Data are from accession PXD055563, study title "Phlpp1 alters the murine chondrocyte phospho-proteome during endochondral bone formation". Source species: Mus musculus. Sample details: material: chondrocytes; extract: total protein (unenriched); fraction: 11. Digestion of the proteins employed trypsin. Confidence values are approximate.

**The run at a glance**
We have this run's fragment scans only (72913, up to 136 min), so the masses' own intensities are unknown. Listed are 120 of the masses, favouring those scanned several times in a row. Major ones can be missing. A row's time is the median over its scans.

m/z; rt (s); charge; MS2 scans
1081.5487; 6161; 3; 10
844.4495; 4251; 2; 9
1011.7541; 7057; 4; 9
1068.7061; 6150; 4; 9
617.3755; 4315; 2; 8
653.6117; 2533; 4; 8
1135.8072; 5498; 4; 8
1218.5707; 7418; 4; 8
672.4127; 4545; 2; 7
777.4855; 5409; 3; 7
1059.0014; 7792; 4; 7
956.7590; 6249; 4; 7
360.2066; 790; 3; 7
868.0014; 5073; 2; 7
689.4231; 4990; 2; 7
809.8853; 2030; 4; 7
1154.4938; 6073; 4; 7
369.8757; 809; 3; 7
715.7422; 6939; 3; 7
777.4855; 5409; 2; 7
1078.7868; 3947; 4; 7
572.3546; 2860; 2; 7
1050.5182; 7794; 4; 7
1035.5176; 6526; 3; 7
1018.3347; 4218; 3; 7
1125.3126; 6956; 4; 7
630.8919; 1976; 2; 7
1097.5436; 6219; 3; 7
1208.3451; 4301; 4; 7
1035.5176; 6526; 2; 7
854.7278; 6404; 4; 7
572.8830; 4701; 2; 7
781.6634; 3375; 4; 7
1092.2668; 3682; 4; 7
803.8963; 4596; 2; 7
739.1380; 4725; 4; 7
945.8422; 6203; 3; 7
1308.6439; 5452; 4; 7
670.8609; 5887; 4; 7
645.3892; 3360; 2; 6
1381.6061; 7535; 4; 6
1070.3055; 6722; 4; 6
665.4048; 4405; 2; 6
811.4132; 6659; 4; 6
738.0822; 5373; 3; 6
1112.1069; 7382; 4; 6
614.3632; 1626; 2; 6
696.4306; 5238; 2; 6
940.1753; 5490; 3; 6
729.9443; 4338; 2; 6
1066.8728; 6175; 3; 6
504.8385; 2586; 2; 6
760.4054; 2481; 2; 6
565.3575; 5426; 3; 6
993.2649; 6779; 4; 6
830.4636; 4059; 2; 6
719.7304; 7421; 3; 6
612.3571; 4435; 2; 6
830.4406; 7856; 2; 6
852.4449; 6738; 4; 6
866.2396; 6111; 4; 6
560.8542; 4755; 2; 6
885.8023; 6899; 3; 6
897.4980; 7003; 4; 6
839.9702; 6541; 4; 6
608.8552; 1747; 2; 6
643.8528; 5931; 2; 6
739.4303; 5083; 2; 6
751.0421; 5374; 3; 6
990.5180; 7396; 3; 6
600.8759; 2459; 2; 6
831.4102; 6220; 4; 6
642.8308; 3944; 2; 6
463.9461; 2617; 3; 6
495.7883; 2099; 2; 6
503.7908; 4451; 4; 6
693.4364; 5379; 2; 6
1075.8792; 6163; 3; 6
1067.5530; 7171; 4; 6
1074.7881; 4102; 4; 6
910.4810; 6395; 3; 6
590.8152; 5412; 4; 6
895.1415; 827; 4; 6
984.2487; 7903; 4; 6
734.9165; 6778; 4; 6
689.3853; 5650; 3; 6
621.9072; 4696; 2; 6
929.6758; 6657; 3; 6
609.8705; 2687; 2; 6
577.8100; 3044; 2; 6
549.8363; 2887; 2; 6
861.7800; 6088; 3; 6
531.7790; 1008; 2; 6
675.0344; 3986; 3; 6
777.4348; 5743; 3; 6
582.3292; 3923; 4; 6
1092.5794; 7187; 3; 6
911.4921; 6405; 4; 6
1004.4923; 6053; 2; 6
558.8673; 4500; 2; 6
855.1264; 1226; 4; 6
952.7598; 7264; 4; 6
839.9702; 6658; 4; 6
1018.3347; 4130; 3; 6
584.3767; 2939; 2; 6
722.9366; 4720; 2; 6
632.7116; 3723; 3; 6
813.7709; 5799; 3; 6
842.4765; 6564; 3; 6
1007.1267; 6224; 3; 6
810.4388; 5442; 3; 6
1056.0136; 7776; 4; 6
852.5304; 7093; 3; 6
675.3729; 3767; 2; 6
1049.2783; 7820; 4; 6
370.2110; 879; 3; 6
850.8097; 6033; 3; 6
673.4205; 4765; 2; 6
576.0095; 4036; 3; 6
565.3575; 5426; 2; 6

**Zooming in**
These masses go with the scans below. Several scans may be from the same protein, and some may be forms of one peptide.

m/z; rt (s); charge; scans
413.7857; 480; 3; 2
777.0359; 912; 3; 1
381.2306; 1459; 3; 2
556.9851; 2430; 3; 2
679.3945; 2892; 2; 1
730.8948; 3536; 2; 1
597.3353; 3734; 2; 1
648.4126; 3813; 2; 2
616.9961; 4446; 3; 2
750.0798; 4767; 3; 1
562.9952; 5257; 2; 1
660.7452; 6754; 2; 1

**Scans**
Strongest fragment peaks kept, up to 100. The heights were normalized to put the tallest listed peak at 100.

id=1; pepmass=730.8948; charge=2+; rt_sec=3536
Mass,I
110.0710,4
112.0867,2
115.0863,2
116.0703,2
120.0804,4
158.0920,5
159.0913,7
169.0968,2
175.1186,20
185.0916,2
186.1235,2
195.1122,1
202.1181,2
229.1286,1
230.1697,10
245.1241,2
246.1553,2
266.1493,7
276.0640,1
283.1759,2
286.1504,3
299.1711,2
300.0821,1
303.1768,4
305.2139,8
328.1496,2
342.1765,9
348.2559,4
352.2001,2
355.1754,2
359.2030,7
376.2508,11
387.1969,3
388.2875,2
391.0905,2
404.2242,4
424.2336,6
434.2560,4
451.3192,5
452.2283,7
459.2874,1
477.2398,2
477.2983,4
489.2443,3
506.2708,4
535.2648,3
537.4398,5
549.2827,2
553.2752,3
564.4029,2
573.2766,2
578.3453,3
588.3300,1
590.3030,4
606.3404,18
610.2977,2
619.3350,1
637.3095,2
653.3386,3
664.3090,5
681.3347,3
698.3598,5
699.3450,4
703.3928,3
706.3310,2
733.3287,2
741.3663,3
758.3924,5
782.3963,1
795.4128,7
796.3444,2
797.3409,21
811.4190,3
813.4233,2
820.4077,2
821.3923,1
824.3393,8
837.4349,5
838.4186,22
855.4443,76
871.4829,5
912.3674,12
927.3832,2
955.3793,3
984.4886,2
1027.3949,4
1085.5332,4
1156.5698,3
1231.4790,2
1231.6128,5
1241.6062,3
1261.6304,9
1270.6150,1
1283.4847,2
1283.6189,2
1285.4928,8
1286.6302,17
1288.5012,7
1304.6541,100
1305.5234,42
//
Fragment annotation: immonium R-NH3 at 112.0867, y1-NH3 at 158.0920, immonium W at 159.0913, y1 at 175.1186, y2-NH3 at 229.1286, y2 at 246.1553, int PPA at 266.1493, y3-NH3 at 286.1504, y3 at 303.1768, cleaved tag at 305.2139, int TEP at 328.1496, a1 at 348.2559, int PAW at 355.1754, b1 at 376.2508, y4-NH3 at 387.1969, y4 at 404.2242, int PPAW at 452.2283, b2-H2O at 459.2874, b2 at 477.2983, int PPAWT at 553.2752, y5-NH3 at 573.2766, a3 at 578.3453, b3-H2O at 588.3300, y5 at 590.3030, b3 at 606.3404, int PPAWTG at 610.2977, b4 at 703.3928, y7-NH3 at 741.3663, y7 at 758.3924, y8-H2O at 837.4349, y8-NH3 at 838.4186, y8 at 855.4443, b6 at 871.4829, y9 at 984.4886, y10 at 1085.5332
Putative IDs:
1) (tmtpro)-ATEPPAWTGAR [0.99]

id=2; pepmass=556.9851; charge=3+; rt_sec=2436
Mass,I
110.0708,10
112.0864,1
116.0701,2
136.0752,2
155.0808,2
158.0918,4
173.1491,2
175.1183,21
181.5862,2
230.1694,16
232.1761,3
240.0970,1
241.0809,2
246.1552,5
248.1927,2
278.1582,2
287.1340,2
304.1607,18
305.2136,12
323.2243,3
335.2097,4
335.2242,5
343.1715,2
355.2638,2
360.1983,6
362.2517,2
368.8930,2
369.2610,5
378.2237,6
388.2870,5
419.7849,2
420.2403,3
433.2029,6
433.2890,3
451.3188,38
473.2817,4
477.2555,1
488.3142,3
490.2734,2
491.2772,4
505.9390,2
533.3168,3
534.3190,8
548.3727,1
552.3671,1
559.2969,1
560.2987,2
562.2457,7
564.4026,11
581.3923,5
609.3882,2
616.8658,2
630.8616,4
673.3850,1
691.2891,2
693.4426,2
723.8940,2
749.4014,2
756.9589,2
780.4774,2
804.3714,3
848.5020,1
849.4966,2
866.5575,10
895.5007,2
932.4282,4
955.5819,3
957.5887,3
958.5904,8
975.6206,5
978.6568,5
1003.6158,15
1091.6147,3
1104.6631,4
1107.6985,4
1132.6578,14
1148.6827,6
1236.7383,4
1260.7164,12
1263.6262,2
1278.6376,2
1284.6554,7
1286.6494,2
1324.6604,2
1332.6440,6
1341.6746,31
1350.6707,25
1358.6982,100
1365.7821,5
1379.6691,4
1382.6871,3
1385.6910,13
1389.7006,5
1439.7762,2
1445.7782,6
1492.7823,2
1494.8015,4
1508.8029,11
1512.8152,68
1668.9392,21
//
Fragment annotation: immonium R-NH3 at 112.0864, y1-NH3 at 158.0918, y1 at 175.1183, y2-NH3 at 287.1340, y2 at 304.1607, cleaved tag at 305.2136, b1 2+ at 369.2610, y3 at 433.2029, b2 2+ at 433.2890, y4 at 562.2457, y5 at 691.2891, y6 at 804.3714, y7 at 932.4282, b3 at 978.6568, b4 at 1107.6985, b5 at 1236.7383, b6 at 1365.7821, prec at 1668.9392
Putative IDs:
1) (tmtpro)-K(tmtpro)QLEEEER [0.90]

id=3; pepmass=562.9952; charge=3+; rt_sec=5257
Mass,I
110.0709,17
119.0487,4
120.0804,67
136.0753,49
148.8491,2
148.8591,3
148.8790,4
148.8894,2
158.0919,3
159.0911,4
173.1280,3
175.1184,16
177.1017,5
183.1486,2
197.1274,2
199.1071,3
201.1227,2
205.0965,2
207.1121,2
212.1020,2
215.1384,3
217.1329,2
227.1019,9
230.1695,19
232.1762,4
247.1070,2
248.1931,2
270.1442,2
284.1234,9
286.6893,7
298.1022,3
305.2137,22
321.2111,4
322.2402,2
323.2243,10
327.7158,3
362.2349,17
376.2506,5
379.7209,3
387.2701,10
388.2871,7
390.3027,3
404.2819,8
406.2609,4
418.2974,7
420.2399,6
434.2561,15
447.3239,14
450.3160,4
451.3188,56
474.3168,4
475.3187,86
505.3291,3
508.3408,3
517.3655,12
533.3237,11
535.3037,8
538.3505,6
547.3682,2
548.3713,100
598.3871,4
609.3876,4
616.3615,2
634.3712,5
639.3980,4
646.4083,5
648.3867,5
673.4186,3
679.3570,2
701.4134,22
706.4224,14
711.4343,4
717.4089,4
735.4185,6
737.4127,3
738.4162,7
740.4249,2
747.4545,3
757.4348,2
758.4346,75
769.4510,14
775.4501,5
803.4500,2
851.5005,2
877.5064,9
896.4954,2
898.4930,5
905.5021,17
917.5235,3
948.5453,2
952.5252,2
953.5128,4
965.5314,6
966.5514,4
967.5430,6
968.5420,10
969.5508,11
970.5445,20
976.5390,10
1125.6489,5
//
Fragment annotation: immonium F at 120.0804, immonium Y at 136.0753, int GF-CO at 177.1017, int PE-CO at 199.1071, int GF at 205.0965, int PE at 227.1019, int PEG at 284.1234, cleaved tag at 305.2137, b1 at 362.2349, a2 at 447.3239, y1 at 451.3188, b2 at 475.3187, y2 at 548.3713, a4 at 673.4186, b4 at 701.4134, y3 at 711.4343, b5-H2O at 740.4249, b5 at 758.4346, a6 at 877.5064, b6 at 905.5021, a7 at 948.5453, b7 at 976.5390
Putative IDs:
1) (tmtpro)-GLPEGFAYPK(tmtpro) [0.99]

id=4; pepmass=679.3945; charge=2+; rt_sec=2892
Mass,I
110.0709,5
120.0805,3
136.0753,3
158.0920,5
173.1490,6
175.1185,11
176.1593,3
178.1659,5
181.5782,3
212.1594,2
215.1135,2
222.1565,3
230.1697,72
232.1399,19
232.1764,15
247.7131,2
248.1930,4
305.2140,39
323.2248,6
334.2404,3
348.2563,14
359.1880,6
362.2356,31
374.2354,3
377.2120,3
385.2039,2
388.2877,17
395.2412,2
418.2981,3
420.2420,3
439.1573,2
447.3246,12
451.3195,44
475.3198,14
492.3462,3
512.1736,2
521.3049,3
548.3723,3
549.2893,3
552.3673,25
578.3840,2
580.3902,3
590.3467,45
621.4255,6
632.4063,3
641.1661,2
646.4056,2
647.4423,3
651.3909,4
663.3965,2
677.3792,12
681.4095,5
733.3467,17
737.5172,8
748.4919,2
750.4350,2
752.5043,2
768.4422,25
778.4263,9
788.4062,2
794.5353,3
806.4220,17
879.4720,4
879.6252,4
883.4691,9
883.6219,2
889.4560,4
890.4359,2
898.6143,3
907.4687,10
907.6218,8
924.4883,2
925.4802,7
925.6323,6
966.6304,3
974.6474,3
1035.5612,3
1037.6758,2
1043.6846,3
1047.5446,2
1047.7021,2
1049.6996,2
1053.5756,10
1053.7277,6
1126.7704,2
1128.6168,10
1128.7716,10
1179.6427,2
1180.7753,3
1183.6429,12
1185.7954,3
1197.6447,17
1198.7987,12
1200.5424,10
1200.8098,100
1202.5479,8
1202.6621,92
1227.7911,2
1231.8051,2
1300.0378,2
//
Fragment annotation: cleaved tag at 305.2140, a1 at 334.2404, b1 at 362.2356, a2 at 447.3246, y1 at 451.3195, b2 at 475.3198, y2 at 552.3673, b3 at 590.3467, y3-H2O at 663.3965, b4 at 677.3792, y3 at 681.4095, y4-H2O at 750.4350, y4 at 768.4422, a5 at 778.4263, b5-H2O at 788.4062, b5 at 806.4220, a6 at 879.4720, y5 at 883.4691, b6-H2O at 889.4560, b6 at 907.4687
Putative IDs:
1) (tmtpro)-GLDSETK(tmtpro) [0.99]

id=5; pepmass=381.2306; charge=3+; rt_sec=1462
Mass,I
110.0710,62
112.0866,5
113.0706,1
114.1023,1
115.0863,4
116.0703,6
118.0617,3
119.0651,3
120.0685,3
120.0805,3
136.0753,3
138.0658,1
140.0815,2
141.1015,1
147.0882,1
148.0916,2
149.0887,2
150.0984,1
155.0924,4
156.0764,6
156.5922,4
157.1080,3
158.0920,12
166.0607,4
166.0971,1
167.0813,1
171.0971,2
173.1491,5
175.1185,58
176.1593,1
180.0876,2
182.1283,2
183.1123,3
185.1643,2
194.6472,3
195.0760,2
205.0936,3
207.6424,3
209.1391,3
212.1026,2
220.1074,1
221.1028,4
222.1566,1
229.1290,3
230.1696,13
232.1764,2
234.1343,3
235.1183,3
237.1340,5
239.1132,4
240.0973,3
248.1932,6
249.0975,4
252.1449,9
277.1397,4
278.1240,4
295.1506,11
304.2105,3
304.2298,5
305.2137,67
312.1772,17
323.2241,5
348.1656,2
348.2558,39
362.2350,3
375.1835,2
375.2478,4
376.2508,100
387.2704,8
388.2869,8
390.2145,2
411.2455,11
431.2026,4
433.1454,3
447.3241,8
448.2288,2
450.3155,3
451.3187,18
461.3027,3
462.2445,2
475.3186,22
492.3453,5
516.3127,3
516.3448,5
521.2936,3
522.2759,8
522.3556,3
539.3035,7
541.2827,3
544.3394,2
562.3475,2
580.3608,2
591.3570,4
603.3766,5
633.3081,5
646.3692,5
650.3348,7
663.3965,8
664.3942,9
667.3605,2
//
Fragment annotation: immonium H at 110.0710, immonium R-NH3 at 112.0866, y2 2+ at 156.5922, y1-H2O at 157.1080, y1-NH3 at 158.0920, y1 at 175.1185, int VH-CO at 209.1391, int VH at 237.1340, y2-NH3 at 295.1506, cleaved tag at 305.2137, y2 at 312.1772, a1 at 348.2558, b1 at 376.2508, y3 at 411.2455, a2 at 447.3241, b2 at 475.3186, y4-H2O at 521.2936, y4-NH3 at 522.2759, y4 at 539.3035, b3 at 603.3766, y5-NH3 at 650.3348, y5 at 667.3605
Putative IDs:
1) (tmtpro)-AVQQVHR [0.98]

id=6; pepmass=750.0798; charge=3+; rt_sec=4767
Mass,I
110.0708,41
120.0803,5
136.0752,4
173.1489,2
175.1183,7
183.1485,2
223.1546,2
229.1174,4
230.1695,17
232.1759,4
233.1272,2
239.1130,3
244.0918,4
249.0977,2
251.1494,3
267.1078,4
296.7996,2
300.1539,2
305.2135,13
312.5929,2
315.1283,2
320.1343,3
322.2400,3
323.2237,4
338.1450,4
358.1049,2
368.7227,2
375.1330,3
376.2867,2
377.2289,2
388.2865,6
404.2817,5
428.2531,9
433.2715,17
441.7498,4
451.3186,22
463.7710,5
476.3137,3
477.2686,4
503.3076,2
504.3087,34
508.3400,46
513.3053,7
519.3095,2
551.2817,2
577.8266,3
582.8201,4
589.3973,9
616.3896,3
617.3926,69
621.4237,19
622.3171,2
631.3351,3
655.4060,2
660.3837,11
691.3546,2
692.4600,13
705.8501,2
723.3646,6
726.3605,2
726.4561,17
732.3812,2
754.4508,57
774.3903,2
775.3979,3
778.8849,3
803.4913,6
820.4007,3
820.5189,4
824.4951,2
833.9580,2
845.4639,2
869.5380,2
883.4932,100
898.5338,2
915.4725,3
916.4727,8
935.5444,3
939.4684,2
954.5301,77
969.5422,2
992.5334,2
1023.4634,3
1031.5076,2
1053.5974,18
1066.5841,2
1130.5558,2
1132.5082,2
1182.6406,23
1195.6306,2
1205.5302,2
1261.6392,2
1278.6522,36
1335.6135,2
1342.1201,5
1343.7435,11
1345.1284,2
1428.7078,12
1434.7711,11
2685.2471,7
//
Fragment annotation: immonium H at 110.0708, int LH-CO at 223.1546, int VE at 229.1174, int HE-CO at 239.1130, int DQ at 244.0918, int HE-H2O at 249.0977, int LH at 251.1494, int HE at 267.1078, int EAV at 300.1539, cleaved tag at 305.2135, int DQA at 315.1283, int HEA-H2O at 320.1343, int HEA at 338.1450, b4-H2O 2+ at 368.7227, int MDQ at 375.1330, b1 at 433.2715, y1 at 451.3186, a2 at 476.3137, b2 at 504.3087, y2 at 508.3400, b8-H2O 2+ at 582.8201, a3 at 589.3973, b3 at 617.3926, y3 at 621.4237, y4 at 692.4600, b10-H2O 2+ at 705.8501, a4 at 726.4561, b4 at 754.4508, b11 2+ at 778.8849, y5-NH3 at 803.4913, y5 at 820.5189, b5 at 883.4932, y6 at 935.5444, b6 at 954.5301, b7 at 1053.5974, y7 at 1066.5841, b8 at 1182.6406, y8 at 1195.6306, b10 at 1428.7078
Putative IDs:
1) (tmtpro)-QALHEAVEMDQAIGK(tmtpro) [0.99]

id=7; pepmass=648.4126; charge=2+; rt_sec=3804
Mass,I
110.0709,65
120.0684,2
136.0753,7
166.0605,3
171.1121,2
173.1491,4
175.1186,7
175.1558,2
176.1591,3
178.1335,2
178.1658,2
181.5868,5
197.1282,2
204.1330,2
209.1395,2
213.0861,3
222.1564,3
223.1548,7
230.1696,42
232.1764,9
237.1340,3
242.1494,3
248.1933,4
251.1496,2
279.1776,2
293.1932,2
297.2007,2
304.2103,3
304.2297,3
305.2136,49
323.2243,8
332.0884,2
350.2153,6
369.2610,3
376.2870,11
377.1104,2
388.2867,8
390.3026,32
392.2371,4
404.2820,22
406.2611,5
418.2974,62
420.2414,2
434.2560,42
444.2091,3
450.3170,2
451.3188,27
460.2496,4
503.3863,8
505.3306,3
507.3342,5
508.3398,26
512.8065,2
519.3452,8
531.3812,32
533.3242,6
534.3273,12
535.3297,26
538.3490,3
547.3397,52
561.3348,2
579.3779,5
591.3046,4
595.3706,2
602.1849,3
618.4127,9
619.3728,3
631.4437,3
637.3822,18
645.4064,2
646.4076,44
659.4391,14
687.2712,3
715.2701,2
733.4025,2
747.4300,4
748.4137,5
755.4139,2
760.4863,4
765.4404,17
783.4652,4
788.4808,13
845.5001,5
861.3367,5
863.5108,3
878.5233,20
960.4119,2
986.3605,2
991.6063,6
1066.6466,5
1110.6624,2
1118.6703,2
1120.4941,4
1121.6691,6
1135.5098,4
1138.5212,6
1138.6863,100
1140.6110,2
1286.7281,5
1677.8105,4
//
Fragment annotation: cleaved tag at 305.2136, a1 at 390.3026, b1 at 418.2974, y1 at 451.3188, a2 at 503.3863, y2 at 508.3398, b2 at 531.3812, y3 at 579.3779, a3 at 618.4127, b3 at 646.4076, y5-H2O at 747.4300, y5-NH3 at 748.4137, a5 at 760.4863, y5 at 765.4404, b5 at 788.4808, b6 at 845.5001, y6 at 878.5233
Putative IDs:
1) (tmtpro)-ILDAAGK(tmtpro) [0.99]

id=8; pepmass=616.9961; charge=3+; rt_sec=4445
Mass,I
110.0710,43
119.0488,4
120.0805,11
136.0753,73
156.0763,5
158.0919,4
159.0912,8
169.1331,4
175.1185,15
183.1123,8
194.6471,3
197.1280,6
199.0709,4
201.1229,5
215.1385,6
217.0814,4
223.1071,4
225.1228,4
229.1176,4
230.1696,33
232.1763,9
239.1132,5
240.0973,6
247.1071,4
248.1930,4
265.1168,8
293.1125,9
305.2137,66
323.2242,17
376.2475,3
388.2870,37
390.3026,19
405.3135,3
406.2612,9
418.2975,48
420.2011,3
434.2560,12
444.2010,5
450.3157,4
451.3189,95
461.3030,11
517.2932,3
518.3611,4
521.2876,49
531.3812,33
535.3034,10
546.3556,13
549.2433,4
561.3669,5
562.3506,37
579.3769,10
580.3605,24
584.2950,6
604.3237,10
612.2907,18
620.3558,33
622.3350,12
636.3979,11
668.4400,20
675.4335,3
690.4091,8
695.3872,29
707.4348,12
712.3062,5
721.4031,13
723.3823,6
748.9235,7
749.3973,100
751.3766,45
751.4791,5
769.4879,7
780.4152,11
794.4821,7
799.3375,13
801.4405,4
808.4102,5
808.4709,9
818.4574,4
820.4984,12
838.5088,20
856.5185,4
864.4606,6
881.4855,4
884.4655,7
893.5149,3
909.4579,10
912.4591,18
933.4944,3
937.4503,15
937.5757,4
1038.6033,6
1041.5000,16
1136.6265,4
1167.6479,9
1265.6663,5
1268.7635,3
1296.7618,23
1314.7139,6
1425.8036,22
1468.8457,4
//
Fragment annotation: immonium Y at 136.0753, cleaved tag at 305.2137, b1 at 406.2612, y1 at 451.3189, b2 at 521.2876, y2-H2O at 562.3506, y2 at 580.3605, b3 at 620.3558, y3 at 695.3872, a4 at 721.4031, b4 at 749.3973, y4 at 808.4709, a5 at 884.4655, b5 at 912.4591, b6 at 1041.5000
Putative IDs:
1) (tmtpro)-TDVEYELDEK(tmtpro) [0.99]

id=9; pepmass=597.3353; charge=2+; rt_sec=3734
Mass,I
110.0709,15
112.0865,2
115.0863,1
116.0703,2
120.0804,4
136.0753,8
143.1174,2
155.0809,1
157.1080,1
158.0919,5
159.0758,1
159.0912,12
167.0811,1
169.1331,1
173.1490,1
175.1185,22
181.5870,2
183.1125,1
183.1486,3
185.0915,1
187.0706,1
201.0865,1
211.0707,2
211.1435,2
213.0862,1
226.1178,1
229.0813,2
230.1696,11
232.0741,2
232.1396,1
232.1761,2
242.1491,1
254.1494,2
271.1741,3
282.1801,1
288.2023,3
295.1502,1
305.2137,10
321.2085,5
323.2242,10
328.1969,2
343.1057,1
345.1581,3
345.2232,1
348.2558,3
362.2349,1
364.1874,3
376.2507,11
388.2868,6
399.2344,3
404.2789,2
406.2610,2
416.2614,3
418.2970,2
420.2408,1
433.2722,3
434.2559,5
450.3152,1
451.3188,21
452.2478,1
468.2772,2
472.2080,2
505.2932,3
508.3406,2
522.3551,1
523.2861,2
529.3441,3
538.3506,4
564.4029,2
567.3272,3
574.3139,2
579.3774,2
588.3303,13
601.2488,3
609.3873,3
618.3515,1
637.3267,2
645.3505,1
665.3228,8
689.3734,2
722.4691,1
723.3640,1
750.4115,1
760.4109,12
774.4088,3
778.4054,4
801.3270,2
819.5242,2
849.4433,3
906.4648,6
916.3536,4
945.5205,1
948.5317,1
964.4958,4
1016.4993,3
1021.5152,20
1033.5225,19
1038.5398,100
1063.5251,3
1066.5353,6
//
Fragment annotation: immonium R-NH3 at 112.0865, y1-H2O at 157.1080, y1-NH3 at 158.0919, y1 at 175.1185, int LAG at 242.1491, y2-NH3 at 271.1741, y2 at 288.2023, cleaved tag at 305.2137, y3-NH3 at 328.1969, int AC(cam)L at 345.1581, y3 at 345.2232, y4-NH3 at 399.2344, a1 at 406.2610, y4 at 416.2614, b1 at 434.2559, b2 at 505.2932, y5 at 529.3441, prec-H2O 2+ at 588.3303, a3 at 637.3267, b3 at 665.3228, y6 at 689.3734, a4 at 750.4115, y7 at 760.4109, b4 at 778.4054, b5 at 849.4433, b6 at 906.4648
Putative IDs:
1) (tmtpro)-EAC(cam)LAGLR [0.99]
Looks chimeric with: (tmtpro)-APDWVDAEEC(cam)HR (3+), giving y3 at 472.2080, y4 at 601.2488, b4 at 774.4088, y6 at 801.3270, y7 at 916.3536

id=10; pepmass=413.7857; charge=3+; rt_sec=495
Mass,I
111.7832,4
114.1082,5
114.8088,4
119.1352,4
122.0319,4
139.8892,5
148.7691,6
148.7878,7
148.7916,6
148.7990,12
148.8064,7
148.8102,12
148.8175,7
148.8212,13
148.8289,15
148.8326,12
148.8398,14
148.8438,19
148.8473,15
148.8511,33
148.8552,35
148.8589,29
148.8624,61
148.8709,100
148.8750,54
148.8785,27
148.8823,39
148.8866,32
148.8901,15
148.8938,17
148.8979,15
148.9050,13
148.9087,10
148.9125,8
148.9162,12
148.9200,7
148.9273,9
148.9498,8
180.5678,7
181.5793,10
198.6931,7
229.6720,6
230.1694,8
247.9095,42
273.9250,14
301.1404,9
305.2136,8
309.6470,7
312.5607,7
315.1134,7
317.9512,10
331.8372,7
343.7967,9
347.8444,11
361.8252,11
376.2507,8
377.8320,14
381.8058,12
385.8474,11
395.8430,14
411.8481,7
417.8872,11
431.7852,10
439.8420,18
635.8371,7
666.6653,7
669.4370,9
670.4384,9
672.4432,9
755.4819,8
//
Fragment annotation: no assignments
Putative IDs: no reliable match

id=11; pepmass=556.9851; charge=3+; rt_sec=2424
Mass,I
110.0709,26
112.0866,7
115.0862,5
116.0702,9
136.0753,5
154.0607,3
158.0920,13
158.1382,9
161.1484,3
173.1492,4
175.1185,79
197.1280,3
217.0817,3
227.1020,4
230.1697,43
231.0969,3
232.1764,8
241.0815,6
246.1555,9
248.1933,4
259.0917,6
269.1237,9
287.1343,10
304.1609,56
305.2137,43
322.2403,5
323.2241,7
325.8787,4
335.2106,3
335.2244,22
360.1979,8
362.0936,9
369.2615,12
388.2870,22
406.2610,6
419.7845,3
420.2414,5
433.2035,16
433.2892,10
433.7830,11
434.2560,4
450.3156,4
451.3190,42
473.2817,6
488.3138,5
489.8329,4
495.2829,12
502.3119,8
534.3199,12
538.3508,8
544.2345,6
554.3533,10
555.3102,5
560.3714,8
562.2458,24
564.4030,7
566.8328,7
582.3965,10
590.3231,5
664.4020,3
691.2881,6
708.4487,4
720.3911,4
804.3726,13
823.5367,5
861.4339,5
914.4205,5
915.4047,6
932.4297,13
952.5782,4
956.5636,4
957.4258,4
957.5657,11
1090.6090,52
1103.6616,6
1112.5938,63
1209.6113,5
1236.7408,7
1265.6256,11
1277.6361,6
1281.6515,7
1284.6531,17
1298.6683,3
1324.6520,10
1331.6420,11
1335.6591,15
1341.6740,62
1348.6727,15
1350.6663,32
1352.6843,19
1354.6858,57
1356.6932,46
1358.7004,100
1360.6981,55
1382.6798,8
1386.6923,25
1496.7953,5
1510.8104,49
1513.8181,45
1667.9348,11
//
The same precursor as scan 2 and at about the same time. Shared peaks include scan 2's b5, y1, y2, y3, y4, y5, y6 and y7.
Fragment annotation: immonium R-NH3 at 112.0866, y1-NH3 at 158.0920, y1 at 175.1185, y2-NH3 at 287.1343, y2 at 304.1609, cleaved tag at 305.2137, b1 2+ at 369.2615, y3 at 433.2035, b2 2+ at 433.2892, b3 2+ at 489.8329, y4-H2O at 544.2345, b4 2+ at 554.3533, y4 at 562.2458, y5 at 691.2881, y6 at 804.3726, y7-H2O at 914.4205, y7-NH3 at 915.4047, y7 at 932.4297, b5 at 1236.7408
Putative IDs:
1) (tmtpro)-K(tmtpro)QLEEEER [0.99]

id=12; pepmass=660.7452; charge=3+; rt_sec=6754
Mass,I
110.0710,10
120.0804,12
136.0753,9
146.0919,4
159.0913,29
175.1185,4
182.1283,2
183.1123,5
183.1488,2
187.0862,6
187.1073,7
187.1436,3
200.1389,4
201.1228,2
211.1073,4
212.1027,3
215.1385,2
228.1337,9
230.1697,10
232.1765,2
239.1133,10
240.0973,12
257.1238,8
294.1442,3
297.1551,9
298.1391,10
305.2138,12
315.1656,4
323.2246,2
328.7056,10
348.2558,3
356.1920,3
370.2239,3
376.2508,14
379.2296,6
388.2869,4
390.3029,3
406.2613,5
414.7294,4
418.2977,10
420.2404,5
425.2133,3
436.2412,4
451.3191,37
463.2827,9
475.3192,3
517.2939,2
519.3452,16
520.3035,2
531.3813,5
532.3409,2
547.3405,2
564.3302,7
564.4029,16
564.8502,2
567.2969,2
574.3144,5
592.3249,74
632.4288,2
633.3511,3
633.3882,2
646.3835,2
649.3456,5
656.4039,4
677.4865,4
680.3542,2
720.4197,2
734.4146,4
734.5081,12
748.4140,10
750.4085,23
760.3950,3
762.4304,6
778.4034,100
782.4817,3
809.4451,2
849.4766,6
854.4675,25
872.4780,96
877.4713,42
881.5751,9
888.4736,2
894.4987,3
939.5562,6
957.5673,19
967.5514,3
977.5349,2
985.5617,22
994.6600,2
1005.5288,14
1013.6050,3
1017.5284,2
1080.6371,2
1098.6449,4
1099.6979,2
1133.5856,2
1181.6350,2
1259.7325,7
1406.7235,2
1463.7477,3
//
Fragment annotation: immonium H at 110.0710, immonium F at 120.0804, cleaved tag at 305.2138, b3 2+ at 328.7056, b4-H2O 2+ at 370.2239, b4 2+ at 379.2296, b1 at 406.2613, y1 at 451.3191, b2 at 519.3452, y2 at 564.4029, b3 at 656.4039, y3 at 677.4865, y4 at 734.5081, b5-H2O at 854.4675, b5 at 872.4780, y5 at 881.5751, a6 at 957.5673, b6-H2O at 967.5514, b6 at 985.5617, y6 at 994.6600, b7-H2O at 1080.6371, b7 at 1098.6449
Putative IDs:
1) (tmtpro)-TLHTDILFGLIK(tmtpro) isolated at M+1 [0.99]

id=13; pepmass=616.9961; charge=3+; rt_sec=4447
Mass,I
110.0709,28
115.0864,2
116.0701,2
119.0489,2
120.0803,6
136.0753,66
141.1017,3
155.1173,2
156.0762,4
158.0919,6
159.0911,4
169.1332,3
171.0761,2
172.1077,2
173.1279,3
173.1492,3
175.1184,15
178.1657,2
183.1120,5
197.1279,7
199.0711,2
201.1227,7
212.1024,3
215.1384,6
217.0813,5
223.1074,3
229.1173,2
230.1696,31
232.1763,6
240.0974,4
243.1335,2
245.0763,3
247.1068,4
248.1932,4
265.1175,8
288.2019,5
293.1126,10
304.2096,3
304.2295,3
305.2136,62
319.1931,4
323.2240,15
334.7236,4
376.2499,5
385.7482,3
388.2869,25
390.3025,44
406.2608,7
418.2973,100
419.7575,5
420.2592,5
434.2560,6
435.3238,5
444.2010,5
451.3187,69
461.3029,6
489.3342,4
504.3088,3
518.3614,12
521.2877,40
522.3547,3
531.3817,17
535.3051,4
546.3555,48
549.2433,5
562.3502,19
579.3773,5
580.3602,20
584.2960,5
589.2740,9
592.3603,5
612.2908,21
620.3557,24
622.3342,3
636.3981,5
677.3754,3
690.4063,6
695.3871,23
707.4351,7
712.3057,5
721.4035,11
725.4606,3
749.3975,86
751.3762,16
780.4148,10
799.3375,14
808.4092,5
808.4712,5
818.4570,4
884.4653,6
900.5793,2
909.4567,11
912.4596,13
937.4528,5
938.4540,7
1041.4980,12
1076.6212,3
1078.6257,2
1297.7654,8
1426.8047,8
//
Same precursor as scan 8 and at about the same time. The peaks in common include that scan's b3, b4, b5, b6, y1, y2, y3 and y4.
Fragment annotation: immonium Y at 136.0753, cleaved tag at 305.2136, b1 at 406.2608, y1 at 451.3187, b2 at 521.2877, y2-H2O at 562.3502, y2 at 580.3602, a3 at 592.3603, b3 at 620.3557, y3-H2O at 677.3754, y3 at 695.3871, a4 at 721.4035, b4 at 749.3975, y4 at 808.4712, a5 at 884.4653, b5 at 912.4596, b6 at 1041.4980
Putative IDs:
1) (tmtpro)-TDVEYELDEK(tmtpro) [0.99]

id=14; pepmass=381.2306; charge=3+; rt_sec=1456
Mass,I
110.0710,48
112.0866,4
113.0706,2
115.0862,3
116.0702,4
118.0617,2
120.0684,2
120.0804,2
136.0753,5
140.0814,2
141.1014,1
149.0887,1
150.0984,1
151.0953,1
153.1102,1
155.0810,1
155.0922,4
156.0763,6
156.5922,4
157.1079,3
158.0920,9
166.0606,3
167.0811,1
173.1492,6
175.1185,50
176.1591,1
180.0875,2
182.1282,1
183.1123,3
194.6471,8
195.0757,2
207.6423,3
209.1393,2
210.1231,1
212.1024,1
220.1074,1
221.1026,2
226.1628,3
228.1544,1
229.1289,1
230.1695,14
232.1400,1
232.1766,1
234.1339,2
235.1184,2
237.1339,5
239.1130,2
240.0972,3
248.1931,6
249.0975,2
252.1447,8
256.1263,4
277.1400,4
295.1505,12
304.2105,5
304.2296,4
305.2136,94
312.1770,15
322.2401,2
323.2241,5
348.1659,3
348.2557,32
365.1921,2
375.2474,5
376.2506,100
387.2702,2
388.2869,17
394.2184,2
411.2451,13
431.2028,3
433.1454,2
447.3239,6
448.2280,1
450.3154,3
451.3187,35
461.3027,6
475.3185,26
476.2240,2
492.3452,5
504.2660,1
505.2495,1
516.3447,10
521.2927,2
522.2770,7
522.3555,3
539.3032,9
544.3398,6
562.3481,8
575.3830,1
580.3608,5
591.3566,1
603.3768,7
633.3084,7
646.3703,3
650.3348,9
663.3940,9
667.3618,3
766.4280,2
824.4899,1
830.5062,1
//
Same precursor as scan 5 and at about the same time. Recurring here: that scan's b2, b3, y1, y2, y2 2+, y3, y4 and y5.
Fragment annotation: immonium H at 110.0710, immonium R-NH3 at 112.0866, y2 2+ at 156.5922, y1-H2O at 157.1079, y1-NH3 at 158.0920, y1 at 175.1185, int VH-CO at 209.1393, int VH at 237.1339, y2-NH3 at 295.1505, cleaved tag at 305.2136, y2 at 312.1770, a1 at 348.2557, int QVH at 365.1921, b1 at 376.2506, y3-NH3 at 394.2184, y3 at 411.2451, a2 at 447.3239, b2 at 475.3185, y4-H2O at 521.2927, y4-NH3 at 522.2770, y4 at 539.3032, a3 at 575.3830, b3 at 603.3768, y5-NH3 at 650.3348, y5 at 667.3618, y6 at 766.4280, b5 at 830.5062
Putative IDs:
1) (tmtpro)-AVQQVHR [0.99]

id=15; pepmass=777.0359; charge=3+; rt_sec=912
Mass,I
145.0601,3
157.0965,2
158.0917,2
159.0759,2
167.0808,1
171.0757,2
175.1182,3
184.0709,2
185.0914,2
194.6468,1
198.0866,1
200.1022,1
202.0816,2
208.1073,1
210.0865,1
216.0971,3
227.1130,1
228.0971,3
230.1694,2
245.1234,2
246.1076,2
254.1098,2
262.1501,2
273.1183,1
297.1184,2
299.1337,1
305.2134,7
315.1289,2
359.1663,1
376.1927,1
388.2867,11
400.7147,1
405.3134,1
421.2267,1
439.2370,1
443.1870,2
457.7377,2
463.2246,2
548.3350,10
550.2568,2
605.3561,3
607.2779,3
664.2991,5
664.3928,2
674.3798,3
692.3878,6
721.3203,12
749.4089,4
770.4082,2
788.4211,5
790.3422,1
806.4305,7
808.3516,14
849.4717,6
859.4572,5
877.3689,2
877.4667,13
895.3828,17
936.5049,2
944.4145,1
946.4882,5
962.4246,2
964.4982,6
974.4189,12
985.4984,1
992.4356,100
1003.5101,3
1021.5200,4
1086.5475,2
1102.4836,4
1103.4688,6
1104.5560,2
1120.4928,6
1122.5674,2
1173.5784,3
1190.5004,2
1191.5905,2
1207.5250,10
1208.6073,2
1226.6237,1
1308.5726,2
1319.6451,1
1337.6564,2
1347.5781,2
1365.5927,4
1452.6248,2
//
Fragment annotation: int GS at 145.0601, int PS-CO at 157.0965, y1-NH3 at 158.0917, int AS at 159.0759, int PS-H2O at 167.0808, y1 at 175.1182, int SN-H2O at 184.0709, int PS at 185.0914, int SQ-H2O at 198.0866, int SN at 202.0816, int SQ at 216.0971, int SGT-H2O at 228.0971, y2-NH3 at 245.1234, int SGT at 246.1076, y2 at 262.1501, int SGGA at 273.1183, cleaved tag at 305.2134, y3-NH3 at 359.1663, y3 at 376.1927, a1 at 405.3134, b7 2+ at 439.2370, int PSSGGG at 443.1870, y4 at 463.2246, b2 at 548.3350, y5 at 550.2568, b3 at 605.3561, y6 at 607.2779, y7 at 664.2991, a4 at 664.3928, b4-H2O at 674.3798, b4 at 692.3878, y8 at 721.3203, b5 at 749.4089, b6-H2O at 788.4211, y9-H2O at 790.3422, b6 at 806.4305, y9 at 808.3516, a7 at 849.4717, b7-H2O at 859.4572, y10-H2O at 877.3689, b7 at 877.4667, y10 at 895.3828, a8 at 936.5049, b8-H2O at 946.4882, b8 at 964.4982, y11-H2O at 974.4189, y11 at 992.4356, b9-H2O at 1003.5101, b9 at 1021.5200, y12-H2O at 1102.4836, y12-NH3 at 1103.4688, b10-H2O at 1104.5560, y12 at 1120.4928, b10 at 1122.5674, y13-NH3 at 1190.5004, b11-H2O at 1191.5905, y13 at 1207.5250, y14 at 1308.5726, b12-H2O at 1319.6451, b12 at 1337.6564, y15-H2O at 1347.5781, y15 at 1365.5927, y16 at 1452.6248
Putative IDs:
1) K(tmtpro)DGSGGASGTSQPSSGGGSSNSR [0.95]

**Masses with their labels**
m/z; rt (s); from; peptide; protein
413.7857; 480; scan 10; no label; -
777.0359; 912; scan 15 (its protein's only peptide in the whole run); K(tmtpro)DGSGGASGTSQPSSGGGSSNSR; Cdk12 (rests on one peptide)
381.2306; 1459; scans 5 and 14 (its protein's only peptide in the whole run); (tmtpro)-AVQQVHR; Pomp (rests on one peptide)
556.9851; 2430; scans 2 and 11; (tmtpro)-K(tmtpro)QLEEEER; Mphosph6
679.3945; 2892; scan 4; (tmtpro)-GLDSETK(tmtpro); Mphosph6
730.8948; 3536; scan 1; (tmtpro)-ATEPPAWTGAR; Pgam5
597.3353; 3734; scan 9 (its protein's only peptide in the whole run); (tmtpro)-EAC(cam)LAGLR; Pggt1b (rests on one peptide)
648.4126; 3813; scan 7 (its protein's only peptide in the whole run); (tmtpro)-ILDAAGK(tmtpro); Dpys (rests on one peptide)
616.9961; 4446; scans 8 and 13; (tmtpro)-TDVEYELDEK(tmtpro); Alpl
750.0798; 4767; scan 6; (tmtpro)-QALHEAVEMDQAIGK(tmtpro); Alpl
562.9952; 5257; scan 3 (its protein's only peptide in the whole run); (tmtpro)-GLPEGFAYPK(tmtpro); Sqor (rests on one peptide)
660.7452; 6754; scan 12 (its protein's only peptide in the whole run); (tmtpro)-TLHTDILFGLIK(tmtpro) isolated at M+1; Dhx16 (rests on one peptide)

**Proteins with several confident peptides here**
- Scans 2, 4 and 11: 2 peptides of M-phase phosphoprotein 6 (Mphosph6, Q9D1Q1). These scans cover residues 22-36 of its 161 residues.
- Scans 6, 8 and 13: 2 peptides of Alkaline phosphatase, tissue-nonspecific isozyme (Alpl, P09242). These scans cover residues 232-241 and 347-361 of its 524 residues.